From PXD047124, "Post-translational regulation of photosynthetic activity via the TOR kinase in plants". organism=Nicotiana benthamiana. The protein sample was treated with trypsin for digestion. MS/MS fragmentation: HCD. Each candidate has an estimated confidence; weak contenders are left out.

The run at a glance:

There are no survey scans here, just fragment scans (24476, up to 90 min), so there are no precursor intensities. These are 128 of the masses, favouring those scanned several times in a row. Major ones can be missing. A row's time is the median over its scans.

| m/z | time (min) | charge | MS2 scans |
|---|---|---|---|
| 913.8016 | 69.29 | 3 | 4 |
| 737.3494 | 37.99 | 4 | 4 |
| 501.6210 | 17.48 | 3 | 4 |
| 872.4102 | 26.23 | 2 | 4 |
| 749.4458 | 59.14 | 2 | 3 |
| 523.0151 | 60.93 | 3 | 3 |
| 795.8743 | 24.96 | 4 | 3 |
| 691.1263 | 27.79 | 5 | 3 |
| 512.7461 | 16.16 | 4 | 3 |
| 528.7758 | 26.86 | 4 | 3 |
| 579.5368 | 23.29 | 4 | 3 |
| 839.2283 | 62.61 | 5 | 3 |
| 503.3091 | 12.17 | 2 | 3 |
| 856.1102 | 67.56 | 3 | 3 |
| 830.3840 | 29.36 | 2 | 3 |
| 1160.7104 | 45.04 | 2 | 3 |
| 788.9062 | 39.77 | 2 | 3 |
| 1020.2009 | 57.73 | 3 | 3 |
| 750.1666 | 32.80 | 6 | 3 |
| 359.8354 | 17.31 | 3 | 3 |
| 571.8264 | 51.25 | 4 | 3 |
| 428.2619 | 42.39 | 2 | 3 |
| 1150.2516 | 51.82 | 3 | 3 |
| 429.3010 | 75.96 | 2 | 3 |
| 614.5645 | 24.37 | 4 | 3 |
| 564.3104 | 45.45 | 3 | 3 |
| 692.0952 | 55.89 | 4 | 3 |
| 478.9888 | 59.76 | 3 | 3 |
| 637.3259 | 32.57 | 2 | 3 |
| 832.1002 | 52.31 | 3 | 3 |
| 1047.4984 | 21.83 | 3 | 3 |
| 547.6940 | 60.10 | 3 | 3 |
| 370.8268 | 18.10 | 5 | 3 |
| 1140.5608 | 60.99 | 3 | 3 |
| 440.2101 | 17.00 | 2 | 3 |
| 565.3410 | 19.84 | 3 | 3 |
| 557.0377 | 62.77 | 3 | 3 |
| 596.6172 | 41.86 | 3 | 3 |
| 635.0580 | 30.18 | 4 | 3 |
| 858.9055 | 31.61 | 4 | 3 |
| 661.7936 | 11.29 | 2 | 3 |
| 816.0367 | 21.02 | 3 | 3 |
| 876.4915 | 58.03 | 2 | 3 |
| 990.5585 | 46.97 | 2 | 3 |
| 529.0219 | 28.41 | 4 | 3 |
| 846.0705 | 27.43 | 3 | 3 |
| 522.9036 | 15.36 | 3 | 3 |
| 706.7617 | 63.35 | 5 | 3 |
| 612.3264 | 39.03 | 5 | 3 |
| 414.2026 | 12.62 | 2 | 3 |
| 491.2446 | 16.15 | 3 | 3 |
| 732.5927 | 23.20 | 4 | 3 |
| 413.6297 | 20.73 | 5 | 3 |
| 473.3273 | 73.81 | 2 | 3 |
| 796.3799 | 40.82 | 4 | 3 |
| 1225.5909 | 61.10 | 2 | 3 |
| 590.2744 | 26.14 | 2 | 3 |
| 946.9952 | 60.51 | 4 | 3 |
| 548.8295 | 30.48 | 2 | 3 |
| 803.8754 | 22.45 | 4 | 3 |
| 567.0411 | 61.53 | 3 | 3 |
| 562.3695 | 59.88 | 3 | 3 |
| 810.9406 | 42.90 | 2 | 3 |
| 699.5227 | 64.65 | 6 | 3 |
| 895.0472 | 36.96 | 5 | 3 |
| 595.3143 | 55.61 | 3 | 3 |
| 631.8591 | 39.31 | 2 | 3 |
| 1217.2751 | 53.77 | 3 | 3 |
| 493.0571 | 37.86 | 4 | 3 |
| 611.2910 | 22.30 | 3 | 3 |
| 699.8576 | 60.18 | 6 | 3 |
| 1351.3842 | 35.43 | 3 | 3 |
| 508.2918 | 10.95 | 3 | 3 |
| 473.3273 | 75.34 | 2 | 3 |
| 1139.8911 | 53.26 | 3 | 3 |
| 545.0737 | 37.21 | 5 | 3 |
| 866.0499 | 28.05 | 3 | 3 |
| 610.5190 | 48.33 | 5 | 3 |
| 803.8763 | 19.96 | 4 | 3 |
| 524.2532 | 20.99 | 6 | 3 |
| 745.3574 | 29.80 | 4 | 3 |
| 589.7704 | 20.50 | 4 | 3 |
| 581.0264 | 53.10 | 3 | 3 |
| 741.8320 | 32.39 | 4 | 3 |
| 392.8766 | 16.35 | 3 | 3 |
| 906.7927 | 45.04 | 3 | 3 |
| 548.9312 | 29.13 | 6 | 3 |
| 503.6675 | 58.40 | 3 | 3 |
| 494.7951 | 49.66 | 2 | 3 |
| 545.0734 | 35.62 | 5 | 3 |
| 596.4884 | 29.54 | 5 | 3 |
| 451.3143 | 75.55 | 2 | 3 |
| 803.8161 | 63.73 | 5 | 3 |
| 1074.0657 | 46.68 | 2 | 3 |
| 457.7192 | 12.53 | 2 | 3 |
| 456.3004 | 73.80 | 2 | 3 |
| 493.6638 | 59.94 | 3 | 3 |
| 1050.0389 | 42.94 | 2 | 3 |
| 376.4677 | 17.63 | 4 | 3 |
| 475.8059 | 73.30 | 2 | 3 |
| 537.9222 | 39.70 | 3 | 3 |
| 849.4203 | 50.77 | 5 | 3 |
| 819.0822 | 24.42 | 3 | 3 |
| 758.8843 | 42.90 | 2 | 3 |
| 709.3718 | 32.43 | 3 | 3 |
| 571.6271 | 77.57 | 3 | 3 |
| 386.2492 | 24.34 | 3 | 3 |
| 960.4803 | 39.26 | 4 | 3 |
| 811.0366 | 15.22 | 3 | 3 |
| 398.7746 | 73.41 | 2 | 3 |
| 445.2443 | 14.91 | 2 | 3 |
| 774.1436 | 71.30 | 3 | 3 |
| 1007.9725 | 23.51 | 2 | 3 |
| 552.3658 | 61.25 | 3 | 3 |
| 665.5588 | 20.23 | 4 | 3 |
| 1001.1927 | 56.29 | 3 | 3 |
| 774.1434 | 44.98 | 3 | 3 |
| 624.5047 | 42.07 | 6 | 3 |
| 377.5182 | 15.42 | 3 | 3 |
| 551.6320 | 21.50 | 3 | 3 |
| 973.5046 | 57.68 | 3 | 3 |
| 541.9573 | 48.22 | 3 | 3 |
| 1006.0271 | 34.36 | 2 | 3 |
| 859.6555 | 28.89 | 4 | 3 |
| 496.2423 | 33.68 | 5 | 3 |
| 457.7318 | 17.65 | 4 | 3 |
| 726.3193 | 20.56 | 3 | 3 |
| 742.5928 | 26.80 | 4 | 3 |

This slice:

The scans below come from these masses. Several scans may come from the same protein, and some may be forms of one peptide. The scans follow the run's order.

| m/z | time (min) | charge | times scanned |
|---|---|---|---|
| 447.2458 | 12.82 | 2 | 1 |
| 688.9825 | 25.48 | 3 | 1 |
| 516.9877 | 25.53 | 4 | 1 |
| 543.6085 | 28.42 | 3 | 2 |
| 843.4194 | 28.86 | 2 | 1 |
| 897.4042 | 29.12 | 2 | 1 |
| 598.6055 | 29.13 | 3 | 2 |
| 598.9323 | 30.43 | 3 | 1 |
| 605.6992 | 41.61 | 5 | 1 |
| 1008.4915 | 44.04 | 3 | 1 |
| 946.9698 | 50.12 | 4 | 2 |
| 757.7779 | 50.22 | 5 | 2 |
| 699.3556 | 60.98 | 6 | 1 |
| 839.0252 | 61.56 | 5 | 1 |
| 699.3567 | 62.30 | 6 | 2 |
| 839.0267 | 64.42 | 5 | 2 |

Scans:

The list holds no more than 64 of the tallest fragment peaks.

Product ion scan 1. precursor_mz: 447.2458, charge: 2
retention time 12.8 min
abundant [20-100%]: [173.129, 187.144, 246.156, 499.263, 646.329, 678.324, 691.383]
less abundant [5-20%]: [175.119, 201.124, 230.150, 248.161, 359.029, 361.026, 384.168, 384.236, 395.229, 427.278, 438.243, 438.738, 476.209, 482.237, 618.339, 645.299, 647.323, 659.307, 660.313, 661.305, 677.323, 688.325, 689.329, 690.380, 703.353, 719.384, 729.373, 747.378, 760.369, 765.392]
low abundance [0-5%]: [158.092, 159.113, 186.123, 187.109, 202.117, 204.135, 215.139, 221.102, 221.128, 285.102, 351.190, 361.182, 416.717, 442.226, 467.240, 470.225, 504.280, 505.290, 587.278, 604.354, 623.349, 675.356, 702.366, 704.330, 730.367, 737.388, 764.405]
Possible sequences:
1) RGGLDFTK (0.99)
Source protein: Ribulose bisphosphate carboxylase large chain (rbcL, Q3C1J4, Nicotiana sylvestris)
Peak labels: y2-H2O at 230.150; y2 at 248.161; b4 at 384.236; y3 at 395.229; precursor-H2O(2+) at 438.243; precursor-NH3(2+) at 438.738; b5-NH3 at 482.237; b5 at 499.263; a6 at 618.339; b6 at 646.329; a7 at 719.384; b7-H2O at 729.373; y7 at 737.388; b7 at 747.378

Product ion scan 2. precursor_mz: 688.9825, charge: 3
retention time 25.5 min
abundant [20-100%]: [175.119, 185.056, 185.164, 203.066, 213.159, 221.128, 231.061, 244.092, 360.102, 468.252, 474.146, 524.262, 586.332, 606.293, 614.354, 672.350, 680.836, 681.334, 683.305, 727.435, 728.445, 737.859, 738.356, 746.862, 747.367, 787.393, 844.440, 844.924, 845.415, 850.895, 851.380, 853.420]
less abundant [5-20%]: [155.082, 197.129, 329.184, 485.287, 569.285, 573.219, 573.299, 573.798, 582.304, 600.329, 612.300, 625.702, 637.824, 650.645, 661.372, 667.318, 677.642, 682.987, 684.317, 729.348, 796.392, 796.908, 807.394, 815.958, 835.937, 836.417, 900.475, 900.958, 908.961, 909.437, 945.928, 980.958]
Possible sequences:
1) DDENVNSQPFMRWRDR (0.90)
Source protein: Ribulose bisphosphate carboxylase large chain (rbcL, Q3C1J4, Nicotiana sylvestris)
Peak labels: y1 at 175.119; a2 at 203.066; b2 at 231.061; int(EN) at 244.092; b3 at 360.102; b4 at 474.146; y13(3+) at 569.285; b5 at 573.219; y8-H2O(2+) at 573.299; y8-H2O(2+) M+1 at 573.798; y8(2+) at 582.304; y14(3+) at 612.300; y10-H2O(2+) at 680.836; y10-NH3(2+) at 681.334; precursor-H2O(3+) at 682.987; precursor-NH3(3+) at 683.305; y11-H2O(2+) at 737.859; y11-NH3(2+) at 738.356; y11(2+) at 746.862; y11(2+) M+1 at 747.367; y12-H2O(2+) at 787.393; y12(2+) at 796.392; y13(2+) at 853.420; y14-NH3(2+) at 909.437

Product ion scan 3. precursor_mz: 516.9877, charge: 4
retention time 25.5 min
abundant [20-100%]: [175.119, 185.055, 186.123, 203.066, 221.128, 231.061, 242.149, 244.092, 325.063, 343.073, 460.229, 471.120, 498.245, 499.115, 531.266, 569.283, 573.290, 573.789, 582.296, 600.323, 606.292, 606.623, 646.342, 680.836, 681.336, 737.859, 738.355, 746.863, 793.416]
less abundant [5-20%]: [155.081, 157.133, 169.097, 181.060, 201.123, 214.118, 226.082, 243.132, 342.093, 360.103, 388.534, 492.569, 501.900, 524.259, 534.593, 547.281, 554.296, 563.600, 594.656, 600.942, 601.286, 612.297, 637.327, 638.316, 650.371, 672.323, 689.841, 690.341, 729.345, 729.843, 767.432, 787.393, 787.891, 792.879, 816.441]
The same neutral mass as scan 2, at another charge and at about the same time. The peaks in common include scan 2's b2, b3, y1, y8(2+), y11(2+), y13(3+) and y14(3+).
Possible sequences:
1) DDENVNSQPFMRWRDR (0.99)
Source protein: Ribulose bisphosphate carboxylase large chain (rbcL, Q3C1J4, Nicotiana sylvestris)
Peak labels: y1 at 175.119; int(NV-CO) at 186.123; a2 at 203.066; int(NV) at 214.118; int(EN-H2O) at 226.082; b2 at 231.061; int(EN) at 244.092; b3-H2O at 342.093; b3 at 360.103; y8(3+) at 388.534; y11(3+) at 498.245; y12(3+) at 531.266; y13(3+) at 569.283; y8-H2O(2+) at 573.290; y8-NH3(2+) at 573.789; y8(2+) at 582.296; y14(3+) at 612.297; y9-H2O(2+) at 637.327; y10-H2O(2+) at 680.836; y10-H2O(2+) M+1 at 681.336; y10(2+) at 689.841; y10(2+) M+1 at 690.341; y11-H2O(2+) at 737.859; y11-NH3(2+) at 738.355; y11(2+) at 746.863; y12-H2O(2+) at 787.393; y12-NH3(2+) at 787.891

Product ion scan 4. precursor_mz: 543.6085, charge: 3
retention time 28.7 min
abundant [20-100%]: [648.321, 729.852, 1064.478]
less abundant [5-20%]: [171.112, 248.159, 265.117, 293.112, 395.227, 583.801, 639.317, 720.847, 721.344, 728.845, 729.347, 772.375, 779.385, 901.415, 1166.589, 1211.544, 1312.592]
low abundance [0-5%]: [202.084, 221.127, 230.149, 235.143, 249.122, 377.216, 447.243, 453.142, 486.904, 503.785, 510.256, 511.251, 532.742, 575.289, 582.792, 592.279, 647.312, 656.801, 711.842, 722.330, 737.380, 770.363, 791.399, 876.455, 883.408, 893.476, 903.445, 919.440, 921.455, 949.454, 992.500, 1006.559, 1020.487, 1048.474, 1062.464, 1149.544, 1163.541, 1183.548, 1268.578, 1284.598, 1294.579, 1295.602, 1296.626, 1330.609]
Against scan 1, the neutral mass is about 735.33 Da heavier. Recurring here: that scan's y2, y3 and y7.
Possible sequences:
1) AVYEC[+57.0215]LRGGLDFTK (0.99)
Source protein: Ribulose bisphosphate carboxylase large chain (rbcL, Q3C1J4, Nicotiana sylvestris)
Peak labels: b2 at 171.112; int(FT-CO) at 221.127; y2-H2O at 230.149; y2 at 248.159; int(FT) at 249.122; int(YE-CO) at 265.117; int(YE) at 293.112; y3-H2O at 377.216; y3 at 395.227; y8(2+) at 447.243; int(YEC[+57.0215]) at 453.142; y12(3+) at 486.904; y9(2+) at 503.785; y4 at 510.256; y10-NH3(2+) at 575.289; y10(2+) at 583.801; y11-H2O(2+) at 639.317; y11(2+) at 648.321; y12-H2O(2+) at 720.847; y12-NH3(2+) at 721.344; y12(2+) at 729.852; y7 at 737.380; y13(2+) at 779.385; y8-NH3 at 876.455; y8 at 893.476; a8 at 921.455; b8 at 949.454; y9 at 1006.559; y10 at 1166.589

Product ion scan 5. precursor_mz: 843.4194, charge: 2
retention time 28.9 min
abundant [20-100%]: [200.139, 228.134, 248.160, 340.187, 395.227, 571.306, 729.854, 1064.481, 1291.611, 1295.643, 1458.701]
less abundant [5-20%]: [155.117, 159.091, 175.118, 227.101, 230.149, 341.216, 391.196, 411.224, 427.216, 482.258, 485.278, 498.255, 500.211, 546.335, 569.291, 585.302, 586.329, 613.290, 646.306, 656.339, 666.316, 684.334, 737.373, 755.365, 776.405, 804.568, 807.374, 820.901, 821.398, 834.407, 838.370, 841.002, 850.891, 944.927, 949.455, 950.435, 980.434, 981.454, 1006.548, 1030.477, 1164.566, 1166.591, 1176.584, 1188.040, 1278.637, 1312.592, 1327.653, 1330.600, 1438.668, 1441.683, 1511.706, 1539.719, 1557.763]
Against scan 4, this peptide measures about 57.02 Da heavier. Recurring here: scan 4's y2, y3, y7, y10 and y12(2+). Moved by the same mass: scan 4's b2 to 228.134.
Possible sequences:
1) [+57.0215]-AVYEC[+57.0215]LRGGLDFTK (0.70)
Source protein: Ribulose bisphosphate carboxylase large chain (rbcL, Q3C1J4, Nicotiana sylvestris), if the peptide is right
Peak labels: a2 at 200.139; b2 at 228.134; y2-H2O at 230.149; y2 at 248.160; b3 at 391.196; y3 at 395.227; b11(2+) at 646.306; y12(2+) at 729.854; y7 at 737.373; precursor-H2O(2+) at 834.407; b7 at 949.455; y10 at 1166.591; b10 at 1176.584; b11 at 1291.611; y11 at 1295.643; b12 at 1438.668; y12-NH3 at 1441.683; y12 at 1458.701; b13 at 1539.719; y13 at 1557.763

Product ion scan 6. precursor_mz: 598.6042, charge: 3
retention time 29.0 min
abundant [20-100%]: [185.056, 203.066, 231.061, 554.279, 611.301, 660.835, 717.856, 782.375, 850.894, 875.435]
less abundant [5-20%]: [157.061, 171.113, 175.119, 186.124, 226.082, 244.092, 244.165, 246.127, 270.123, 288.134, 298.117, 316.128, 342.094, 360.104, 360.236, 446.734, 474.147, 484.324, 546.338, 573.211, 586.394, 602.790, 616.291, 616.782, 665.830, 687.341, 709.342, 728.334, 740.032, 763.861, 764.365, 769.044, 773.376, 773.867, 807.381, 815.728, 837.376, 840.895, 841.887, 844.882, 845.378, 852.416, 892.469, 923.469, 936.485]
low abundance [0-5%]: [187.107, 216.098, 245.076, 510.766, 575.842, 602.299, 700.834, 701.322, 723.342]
Relative to scan 3, this peptide measures about 271.13 Da lighter. Recurring here: that scan's b2, b3 and y1. Moved by the same mass, divided by the ion's charge: scan 3's y8(2+) to 446.734 (y6(2+) here), y10(2+) to 554.279 (y8(2+) here), y11(2+) to 611.301 (y9(2+) here).
Possible sequences:
1) DDENVNSQPFMRWR (0.99)
Source protein: Ribulose bisphosphate carboxylase large chain (rbcL, Q3C1J4, Nicotiana sylvestris)
Peak labels: y1 at 175.119; a2 at 203.066; int(SQ) at 216.098; int(EN-H2O) at 226.082; b2 at 231.061; int(EN) at 244.092; int(DE) at 245.076; b3-H2O at 342.094; b3 at 360.104; y6(2+) at 446.734; b4 at 474.147; y7(2+) at 510.766; y8(2+) at 554.279; b5 at 573.211; y9-H2O(2+) at 602.299; y9-NH3(2+) at 602.790; y9(2+) at 611.301; y10(2+) at 660.835; y11-NH3(2+) at 709.342; y11(2+) at 717.856; y12-H2O(2+) at 773.376; y12-NH3(2+) at 773.867; y12(2+) at 782.375; y6-NH3 at 875.435; y6 at 892.469

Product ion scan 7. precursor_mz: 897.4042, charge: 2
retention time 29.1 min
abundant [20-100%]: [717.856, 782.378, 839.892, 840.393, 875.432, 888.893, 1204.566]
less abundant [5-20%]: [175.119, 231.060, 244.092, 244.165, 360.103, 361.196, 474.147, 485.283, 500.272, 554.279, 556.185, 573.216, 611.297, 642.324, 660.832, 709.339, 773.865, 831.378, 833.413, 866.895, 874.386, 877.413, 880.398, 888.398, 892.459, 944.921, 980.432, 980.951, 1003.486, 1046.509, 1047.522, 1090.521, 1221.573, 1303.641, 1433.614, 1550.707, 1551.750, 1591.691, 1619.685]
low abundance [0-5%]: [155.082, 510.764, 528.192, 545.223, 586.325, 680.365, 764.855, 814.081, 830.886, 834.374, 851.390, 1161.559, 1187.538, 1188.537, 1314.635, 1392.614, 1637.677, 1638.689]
The same neutral mass as scan 6, in a different charge state and at about the same time. The peaks in common include that scan's y1, y6, y7(2+), y8(2+), y9(2+), y10(2+), y11(2+) and y12(2+).
Possible sequences:
1) DDENVNSQPFMRWR (0.99)
Source protein: Ribulose bisphosphate carboxylase large chain (rbcL, Q3C1J4, Nicotiana sylvestris)
Peak labels: y1 at 175.119; b2 at 231.060; int(EN) at 244.092; b3 at 360.103; y2 at 361.196; b4 at 474.147; y3-NH3 at 500.272; y7(2+) at 510.764; a5 at 545.223; y8(2+) at 554.279; b5-NH3 at 556.185; b5 at 573.216; y9(2+) at 611.297; y10(2+) at 660.832; y11-NH3(2+) at 709.339; y11(2+) at 717.856; y12-NH3(2+) at 773.865; y12(2+) at 782.378; y13-H2O(2+) at 830.886; y13-NH3(2+) at 831.378; y13(2+) at 839.892; y13(2+) M+1 at 840.393; y6-NH3 at 875.432; precursor-H2O(2+) at 888.398; precursor-NH3(2+) at 888.893; y6 at 892.459; y7-NH3 at 1003.486; y8-NH3 at 1090.521; y9-NH3 at 1204.566; y10-NH3 at 1303.641; b12 at 1433.614; a13 at 1591.691; b13 at 1619.685

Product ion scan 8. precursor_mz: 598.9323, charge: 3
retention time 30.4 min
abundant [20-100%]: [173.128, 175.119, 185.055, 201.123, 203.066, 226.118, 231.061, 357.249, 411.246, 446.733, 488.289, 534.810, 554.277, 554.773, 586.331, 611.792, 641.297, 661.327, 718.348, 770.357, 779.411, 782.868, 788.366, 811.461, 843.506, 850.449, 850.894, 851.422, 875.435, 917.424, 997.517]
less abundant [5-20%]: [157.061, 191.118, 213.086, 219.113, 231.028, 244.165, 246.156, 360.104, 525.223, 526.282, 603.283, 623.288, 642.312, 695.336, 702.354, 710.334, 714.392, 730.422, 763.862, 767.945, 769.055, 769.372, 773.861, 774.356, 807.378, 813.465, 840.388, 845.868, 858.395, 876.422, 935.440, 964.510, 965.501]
Against scan 7, this peptide measures about 0.98 Da heavier. Recurring here: scan 7's b2, b3 and y1. Moved by the same mass, divided by the ion's charge: scan 7's y8(2+) to 554.773, y9(2+) to 611.792, y10(2+) to 661.327, y11(2+) to 718.348, y12(2+) to 782.868.
Possible sequences:
1) DDENVNSQ[+0.9840]PFMRWR (0.60)
2) DDENVN[+0.9840]SQPFMRWR (0.35)
Source protein: Ribulose bisphosphate carboxylase large chain (rbcL, Q3C1J4, Nicotiana sylvestris)
Peak labels for the leading candidate: y1 at 175.119; a2 at 203.066; b2 at 231.061; b3 at 360.104; y6(2+) at 446.733; y8(2+) at 554.773; y9-NH3(2+) at 603.283; y9(2+) at 611.792; y10(2+) at 661.327; y11(2+) at 718.348; y12-H2O(2+) at 773.861; y12-NH3(2+) at 774.356; y12(2+) at 782.868; y13(2+) at 840.388; y6-NH3 at 875.435

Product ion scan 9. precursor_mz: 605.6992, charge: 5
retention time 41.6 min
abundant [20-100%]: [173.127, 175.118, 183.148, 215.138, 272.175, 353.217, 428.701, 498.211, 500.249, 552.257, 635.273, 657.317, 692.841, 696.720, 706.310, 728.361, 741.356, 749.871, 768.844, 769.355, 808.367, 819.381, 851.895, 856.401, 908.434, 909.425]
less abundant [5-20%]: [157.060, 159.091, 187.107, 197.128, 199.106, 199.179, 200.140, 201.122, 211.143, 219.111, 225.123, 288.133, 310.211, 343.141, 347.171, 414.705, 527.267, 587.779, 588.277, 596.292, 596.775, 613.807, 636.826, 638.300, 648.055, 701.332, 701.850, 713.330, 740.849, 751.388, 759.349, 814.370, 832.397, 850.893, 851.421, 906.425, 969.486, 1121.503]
Possible sequences:
1) ELGVPIVMHDYLTGGFTANTSLAHYC[+57.0215]R selected as M+2 (0.90)
Source protein: Ribulose bisphosphate carboxylase large chain (rbcL, Q3C1J4, Nicotiana sylvestris)
Peak labels: y1 at 175.118; a2 at 215.138; b2-H2O at 225.123; int(VPI) at 310.211; y3 at 498.211; y9-H2O(2+) at 552.257; y10-H2O(2+) at 587.779; y10-NH3(2+) at 588.277; y10(2+) at 596.775; y4 at 635.273; y11-H2O(2+) at 638.300; y5 at 706.310; y13-NH3(2+) at 740.849; y13-NH3(2+) M+1 at 741.356; y14-H2O(2+) at 768.844; y14-NH3(2+) at 769.355; y6 at 819.381; y7 at 906.425; y24(3+) at 908.434; y9 at 1121.503

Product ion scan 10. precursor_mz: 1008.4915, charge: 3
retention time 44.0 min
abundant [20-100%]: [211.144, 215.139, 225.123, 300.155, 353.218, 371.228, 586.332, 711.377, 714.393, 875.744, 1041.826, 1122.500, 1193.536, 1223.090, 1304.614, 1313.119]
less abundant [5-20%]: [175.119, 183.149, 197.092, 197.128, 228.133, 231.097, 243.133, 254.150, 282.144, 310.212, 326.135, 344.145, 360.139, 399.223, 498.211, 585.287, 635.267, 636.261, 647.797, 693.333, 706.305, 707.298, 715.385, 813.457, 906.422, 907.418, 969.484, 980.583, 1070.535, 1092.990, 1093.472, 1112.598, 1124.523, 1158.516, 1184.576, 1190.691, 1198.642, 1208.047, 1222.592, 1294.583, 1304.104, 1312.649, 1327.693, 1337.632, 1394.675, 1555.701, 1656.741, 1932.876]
Possible sequences:
1) ELGVPIVMHDYLTGGFTAN[+0.9840]TSLAHYC[+57.0215]R (0.80)
Source protein: Ribulose bisphosphate carboxylase large chain (rbcL, Q3C1J4, Nicotiana sylvestris), if the peptide is right
Peak labels: y1 at 175.119; int(PI-CO) at 183.149; int(VP) at 197.128; int(PI) at 211.144; a2 at 215.139; b2-H2O at 225.123; b2 at 243.133; int(GVP) at 254.150; b3-H2O at 282.144; b3 at 300.155; int(VPI) at 310.212; a4 at 371.228; b4 at 399.223; y3 at 498.211; y4 at 635.267; y11(2+) at 647.797; int(PIVMHD) at 693.333; y5 at 706.305; y7 at 906.422; y7 M+1 at 907.418; y19(2+) at 1092.990; y9 at 1122.500; y20(2+) at 1158.516; y10 at 1193.536; y21(2+) at 1208.047; y11 at 1294.583; y23-H2O(2+) at 1304.104; y23-NH3(2+) at 1304.614; y23(2+) at 1313.119; y14 at 1555.701; y15 at 1656.741; y17 at 1932.876

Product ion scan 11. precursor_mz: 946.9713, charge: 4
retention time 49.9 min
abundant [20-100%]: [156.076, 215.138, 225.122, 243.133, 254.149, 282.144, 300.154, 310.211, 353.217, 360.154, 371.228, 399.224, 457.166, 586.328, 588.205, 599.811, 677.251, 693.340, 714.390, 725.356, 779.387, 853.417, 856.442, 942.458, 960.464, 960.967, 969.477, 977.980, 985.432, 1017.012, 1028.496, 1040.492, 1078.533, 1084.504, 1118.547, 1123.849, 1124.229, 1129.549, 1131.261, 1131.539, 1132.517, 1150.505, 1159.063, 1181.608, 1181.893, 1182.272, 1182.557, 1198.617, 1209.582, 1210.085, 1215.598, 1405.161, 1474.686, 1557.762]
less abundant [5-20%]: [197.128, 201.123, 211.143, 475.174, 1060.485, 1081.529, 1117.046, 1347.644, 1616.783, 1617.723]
Possible sequences:
1) ELGVPIVMHDYLTGGFTANTSLAHYC[+57.0215]RDNGLLLH (0.90)
Source protein: Ribulose bisphosphate carboxylase large chain (rbcL, Q3C1J4, Nicotiana sylvestris)
Peak labels: y1 at 156.076; a2 at 215.138; b2-H2O at 225.122; b2 at 243.133; int(GVP) at 254.149; b3-H2O at 282.144; b3 at 300.154; int(VPI) at 310.211; a4 at 371.228; b4 at 399.224; int(PIVMHD) at 693.340; y16(2+) at 942.458; y17(2+) at 977.980; y18(2+) at 1028.496; b28(3+) at 1040.492; y30(3+) at 1129.549; y22(2+) at 1209.582; y22(2+) M+1 at 1210.085; y24(2+) at 1347.644; y25(2+) at 1405.161

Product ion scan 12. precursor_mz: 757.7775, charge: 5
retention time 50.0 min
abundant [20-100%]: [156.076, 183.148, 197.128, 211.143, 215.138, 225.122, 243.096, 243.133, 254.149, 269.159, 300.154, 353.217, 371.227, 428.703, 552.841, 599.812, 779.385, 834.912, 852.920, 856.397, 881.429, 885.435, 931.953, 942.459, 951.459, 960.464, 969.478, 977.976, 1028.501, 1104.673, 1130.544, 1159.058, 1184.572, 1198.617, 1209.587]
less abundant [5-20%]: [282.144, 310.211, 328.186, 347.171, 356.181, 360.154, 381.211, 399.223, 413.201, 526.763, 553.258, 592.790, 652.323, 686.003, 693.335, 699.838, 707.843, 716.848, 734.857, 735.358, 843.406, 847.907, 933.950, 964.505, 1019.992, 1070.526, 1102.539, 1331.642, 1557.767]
Same neutral mass as scan 11, in a different charge state and at about the same time. Shared peaks include that scan's b2, b3, b4, y1, y16(2+), y17(2+), y18(2+) and y22(2+).
Possible sequences:
1) ELGVPIVMHDYLTGGFTANTSLAHYC[+57.0215]RDNGLLLH (0.90)
Source protein: Ribulose bisphosphate carboxylase large chain (rbcL, Q3C1J4, Nicotiana sylvestris)
Peak labels: y1 at 156.076; int(PI-CO) at 183.148; int(VP) at 197.128; int(PI) at 211.143; a2 at 215.138; b2-H2O at 225.122; b2 at 243.133; int(GVP) at 254.149; y2 at 269.159; b3-H2O at 282.144; b3 at 300.154; int(VPI) at 310.211; a4 at 371.227; b4-H2O at 381.211; b4 at 399.223; y17(3+) at 652.323; y18(3+) at 686.003; int(PIVMHD) at 693.335; y12(2+) at 734.857; y12(2+) M+1 at 735.358; y14(2+) at 834.912; y15(2+) at 885.435; y16-NH3(2+) at 933.950; y16(2+) at 942.459; y17(2+) at 977.976; y18-NH3(2+) at 1019.992; y18(2+) at 1028.501; b21(2+) at 1102.539; y20(2+) at 1130.544; y22(2+) at 1209.587

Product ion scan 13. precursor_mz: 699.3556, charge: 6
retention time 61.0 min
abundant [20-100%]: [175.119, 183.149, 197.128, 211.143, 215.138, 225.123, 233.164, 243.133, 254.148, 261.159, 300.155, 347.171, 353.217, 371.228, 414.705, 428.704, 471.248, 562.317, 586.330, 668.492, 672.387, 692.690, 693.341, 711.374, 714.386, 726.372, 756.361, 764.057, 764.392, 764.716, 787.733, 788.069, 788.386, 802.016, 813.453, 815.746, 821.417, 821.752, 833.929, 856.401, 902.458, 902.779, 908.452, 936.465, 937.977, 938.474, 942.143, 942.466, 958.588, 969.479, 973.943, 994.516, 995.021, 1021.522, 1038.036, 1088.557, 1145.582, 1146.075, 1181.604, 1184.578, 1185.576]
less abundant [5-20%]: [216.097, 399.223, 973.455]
Relative to scan 11, the neutral mass is about 406.23 Da heavier. Shared peaks include scan 11's b2, b3 and b4. Moved by the same mass, divided by the ion's charge: scan 11's y1 to 562.317 (y4 here), y16(2+) to 1145.582 (y19(2+) here).
Possible sequences:
1) ELGVPIVMHDYLTGGFTANTSLAHYC[+57.0215]RDNGLLLHIHR (0.99)
Source protein: Ribulose bisphosphate carboxylase large chain (rbcL, Q3C1J4, Nicotiana sylvestris)
Peak labels: y1 at 175.119; a2 at 215.138; int(TGG) at 216.097; b2-H2O at 225.123; b2 at 243.133; int(GVP) at 254.148; b3 at 300.155; a4 at 371.228; b4 at 399.223; y4 at 562.317; y11(2+) at 672.387; int(PIVMHD) at 693.341; y19(3+) at 764.057; y19(3+) M+1 at 764.392; y20(3+) at 787.733; y20(3+) M+1 at 788.069; y21(3+) at 821.417; y21(3+) M+1 at 821.752; y13(2+) at 833.929; y14(2+) at 902.458; y24(3+) at 908.452; y15(2+) at 937.977; y15(2+) M+1 at 938.474; y25(3+) at 942.143; b18-H2O(2+) at 942.466; y8 at 958.588; y16(2+) at 994.516; y16(2+) M+1 at 995.021; y17(2+) at 1038.036; y18(2+) at 1088.557; y19(2+) at 1145.582; y19(2+) M+1 at 1146.075; b23-H2O(2+) at 1185.576

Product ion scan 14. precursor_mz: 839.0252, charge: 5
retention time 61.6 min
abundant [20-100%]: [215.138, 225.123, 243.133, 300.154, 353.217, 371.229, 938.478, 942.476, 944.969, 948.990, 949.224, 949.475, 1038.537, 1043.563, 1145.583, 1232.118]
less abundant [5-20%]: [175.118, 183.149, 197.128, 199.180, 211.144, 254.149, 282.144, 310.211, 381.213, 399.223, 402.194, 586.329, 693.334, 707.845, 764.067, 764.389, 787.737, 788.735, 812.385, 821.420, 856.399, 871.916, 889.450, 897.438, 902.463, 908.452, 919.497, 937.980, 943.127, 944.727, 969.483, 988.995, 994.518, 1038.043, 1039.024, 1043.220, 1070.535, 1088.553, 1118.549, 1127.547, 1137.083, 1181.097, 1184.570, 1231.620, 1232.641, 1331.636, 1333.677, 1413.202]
Same neutral mass as scan 13, in a different charge state. The peaks in common include scan 13's y16(2+), y17(2+), y18(2+), y19(2+), y19(3+), y20(3+), y21(3+) and y24(3+).
Possible sequences:
1) ELGVPIVMHDYLTGGFTANTSLAHYC[+57.0215]RDNGLLLHIHR (0.90)
Source protein: Ribulose bisphosphate carboxylase large chain (rbcL, Q3C1J4, Nicotiana sylvestris)
Peak labels: y1 at 175.118; a2 at 215.138; b2-H2O at 225.123; b2 at 243.133; int(GVP) at 254.149; b3-H2O at 282.144; b3 at 300.154; int(VPI) at 310.211; a4 at 371.229; b4-H2O at 381.213; b4 at 399.223; int(PIVMHD) at 693.334; y19(3+) at 764.067; y20(3+) at 787.737; y21(3+) at 821.420; y23(3+) at 889.450; y14(2+) at 902.463; y24(3+) at 908.452; y15(2+) at 937.980; y15(2+) M+1 at 938.478; b18-H2O(2+) at 942.476; y16(2+) at 994.518; y17(2+) at 1038.043; y17(2+) M+1 at 1038.537; y18(2+) at 1088.553; y19-NH3(2+) at 1137.083; y19(2+) at 1145.583; y20(2+) at 1181.097; y21(2+) at 1231.620; y21(2+) M+1 at 1232.118; y23(2+) at 1333.677

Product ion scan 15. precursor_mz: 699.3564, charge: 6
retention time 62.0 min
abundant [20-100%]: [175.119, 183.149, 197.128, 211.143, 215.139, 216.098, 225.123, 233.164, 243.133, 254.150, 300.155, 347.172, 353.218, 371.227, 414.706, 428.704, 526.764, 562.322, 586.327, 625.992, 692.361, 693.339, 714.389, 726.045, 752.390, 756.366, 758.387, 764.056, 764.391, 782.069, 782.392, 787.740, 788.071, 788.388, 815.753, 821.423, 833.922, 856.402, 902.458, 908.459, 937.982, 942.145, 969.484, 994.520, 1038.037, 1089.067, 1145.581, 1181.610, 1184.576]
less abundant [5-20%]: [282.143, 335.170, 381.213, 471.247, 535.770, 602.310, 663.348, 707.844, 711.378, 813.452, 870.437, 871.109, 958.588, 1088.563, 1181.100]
Same precursor as scan 13. Shared peaks include that scan's y17(2+), y18(2+), y19(2+), y19(3+), y20(3+), y21(3+), y24(3+) and y25(3+).
Possible sequences:
1) ELGVPIVMHDYLTGGFTANTSLAHYC[+57.0215]RDNGLLLHIHR (0.99)
Source protein: Ribulose bisphosphate carboxylase large chain (rbcL, Q3C1J4, Nicotiana sylvestris)
Peak labels: y1 at 175.119; int(PI-CO) at 183.149; int(VP) at 197.128; int(PI) at 211.143; a2 at 215.139; int(NT) at 216.098; b2-H2O at 225.123; b2 at 243.133; int(GVP) at 254.150; b3-H2O at 282.143; b3 at 300.155; b4-H2O at 381.213; y4 at 562.322; y16(3+) at 663.348; y17(3+) at 692.361; int(PIVMHD) at 693.339; y18(3+) at 726.045; y12(2+) at 752.390; y19(3+) at 764.056; y19(3+) M+1 at 764.391; y20(3+) at 787.740; y20(3+) M+1 at 788.071; y21(3+) at 821.423; y13(2+) at 833.922; y22(3+) at 870.437; y14(2+) at 902.458; y24(3+) at 908.459; y15(2+) at 937.982; y25(3+) at 942.145; y8 at 958.588; y16(2+) at 994.520; y17(2+) at 1038.037; y18(2+) at 1088.563; y18(2+) M+1 at 1089.067; y19(2+) at 1145.581; y20(2+) at 1181.100; y20(2+) M+1 at 1181.610

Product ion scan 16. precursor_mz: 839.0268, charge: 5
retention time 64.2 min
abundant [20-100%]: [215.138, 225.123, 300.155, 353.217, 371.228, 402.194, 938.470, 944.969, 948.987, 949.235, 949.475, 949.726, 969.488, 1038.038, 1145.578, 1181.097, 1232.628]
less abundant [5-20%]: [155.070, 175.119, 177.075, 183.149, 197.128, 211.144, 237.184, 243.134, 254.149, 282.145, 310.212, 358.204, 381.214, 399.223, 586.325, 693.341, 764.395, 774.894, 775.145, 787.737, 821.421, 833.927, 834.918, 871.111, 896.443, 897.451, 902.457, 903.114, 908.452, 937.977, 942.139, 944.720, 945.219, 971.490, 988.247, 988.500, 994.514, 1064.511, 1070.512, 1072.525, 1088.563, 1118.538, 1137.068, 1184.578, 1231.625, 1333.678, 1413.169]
The same neutral mass as scan 15, at another charge, but 2 min later. Recurring here: scan 15's y17(2+), y18(2+), y19(2+), y20(2+), y20(3+), y21(3+), y24(3+) and y25(3+).
Possible sequences:
1) ELGVPIVMHDYLTGGFTANTSLAHYC[+57.0215]RDNGLLLHIHR (0.99)
Source protein: Ribulose bisphosphate carboxylase large chain (rbcL, Q3C1J4, Nicotiana sylvestris)
Peak labels: y1 at 175.119; a2 at 215.138; b2-H2O at 225.123; b2 at 243.134; int(GVP) at 254.149; b3-H2O at 282.145; b3 at 300.155; int(VPI) at 310.212; a4 at 371.228; b4-H2O at 381.214; b4 at 399.223; int(PIVMHD) at 693.341; y20(3+) at 787.737; y21(3+) at 821.421; y13(2+) at 833.927; y14(2+) at 902.457; y24(3+) at 908.452; y15(2+) at 937.977; y25(3+) at 942.139; y16(2+) at 994.514; y17(2+) at 1038.038; y28(3+) at 1072.525; y18(2+) at 1088.563; y19-NH3(2+) at 1137.068; y19(2+) at 1145.578; y20(2+) at 1181.097; y21(2+) at 1231.625; y32(3+) at 1232.628; y23(2+) at 1333.678

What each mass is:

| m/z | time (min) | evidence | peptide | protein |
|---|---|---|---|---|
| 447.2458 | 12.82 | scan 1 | RGGLDFTK | rbcL |
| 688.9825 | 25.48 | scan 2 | DDENVNSQPFMRWRDR | rbcL |
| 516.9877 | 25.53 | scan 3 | DDENVNSQPFMRWRDR | rbcL |
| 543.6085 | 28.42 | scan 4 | AVYEC[+57.0215]LRGGLDFTK | rbcL |
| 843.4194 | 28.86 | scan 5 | [+57.0215]-AVYEC[+57.0215]LRGGLDFTK (uncertain) | rbcL, if the peptide is right |
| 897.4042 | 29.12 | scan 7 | DDENVNSQPFMRWR | rbcL |
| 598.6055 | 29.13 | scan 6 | DDENVNSQPFMRWR | rbcL |
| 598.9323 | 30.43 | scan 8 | DDENVNSQ[+0.9840]PFMRWR (site uncertain) | rbcL |
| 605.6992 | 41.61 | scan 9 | ELGVPIVMHDYLTGGFTANTSLAHYC[+57.0215]R selected as M+2 | rbcL |
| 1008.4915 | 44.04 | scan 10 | ELGVPIVMHDYLTGGFTAN[+0.9840]TSLAHYC[+57.0215]R (uncertain) | rbcL, if the peptide is right |
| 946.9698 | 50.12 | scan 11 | ELGVPIVMHDYLTGGFTANTSLAHYC[+57.0215]RDNGLLLH | rbcL |
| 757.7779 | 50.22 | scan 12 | ELGVPIVMHDYLTGGFTANTSLAHYC[+57.0215]RDNGLLLH | rbcL |
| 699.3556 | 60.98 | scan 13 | ELGVPIVMHDYLTGGFTANTSLAHYC[+57.0215]RDNGLLLHIHR | rbcL |
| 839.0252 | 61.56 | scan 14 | ELGVPIVMHDYLTGGFTANTSLAHYC[+57.0215]RDNGLLLHIHR | rbcL |
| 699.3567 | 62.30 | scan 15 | ELGVPIVMHDYLTGGFTANTSLAHYC[+57.0215]RDNGLLLHIHR | rbcL |
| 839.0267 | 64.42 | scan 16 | ELGVPIVMHDYLTGGFTANTSLAHYC[+57.0215]RDNGLLLHIHR | rbcL |

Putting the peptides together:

- Scans 1, 2, 3, 4, 6, 7, 8, 9, 11, 12, 13, 14, 15 and 16: 7 peptides of Ribulose bisphosphate carboxylase large chain (rbcL, Q3C1J4, Nicotiana sylvestris). These scans cover residues 188-217 and 259-295 of its 477 residues. Scans 5 and 10 may belong here too.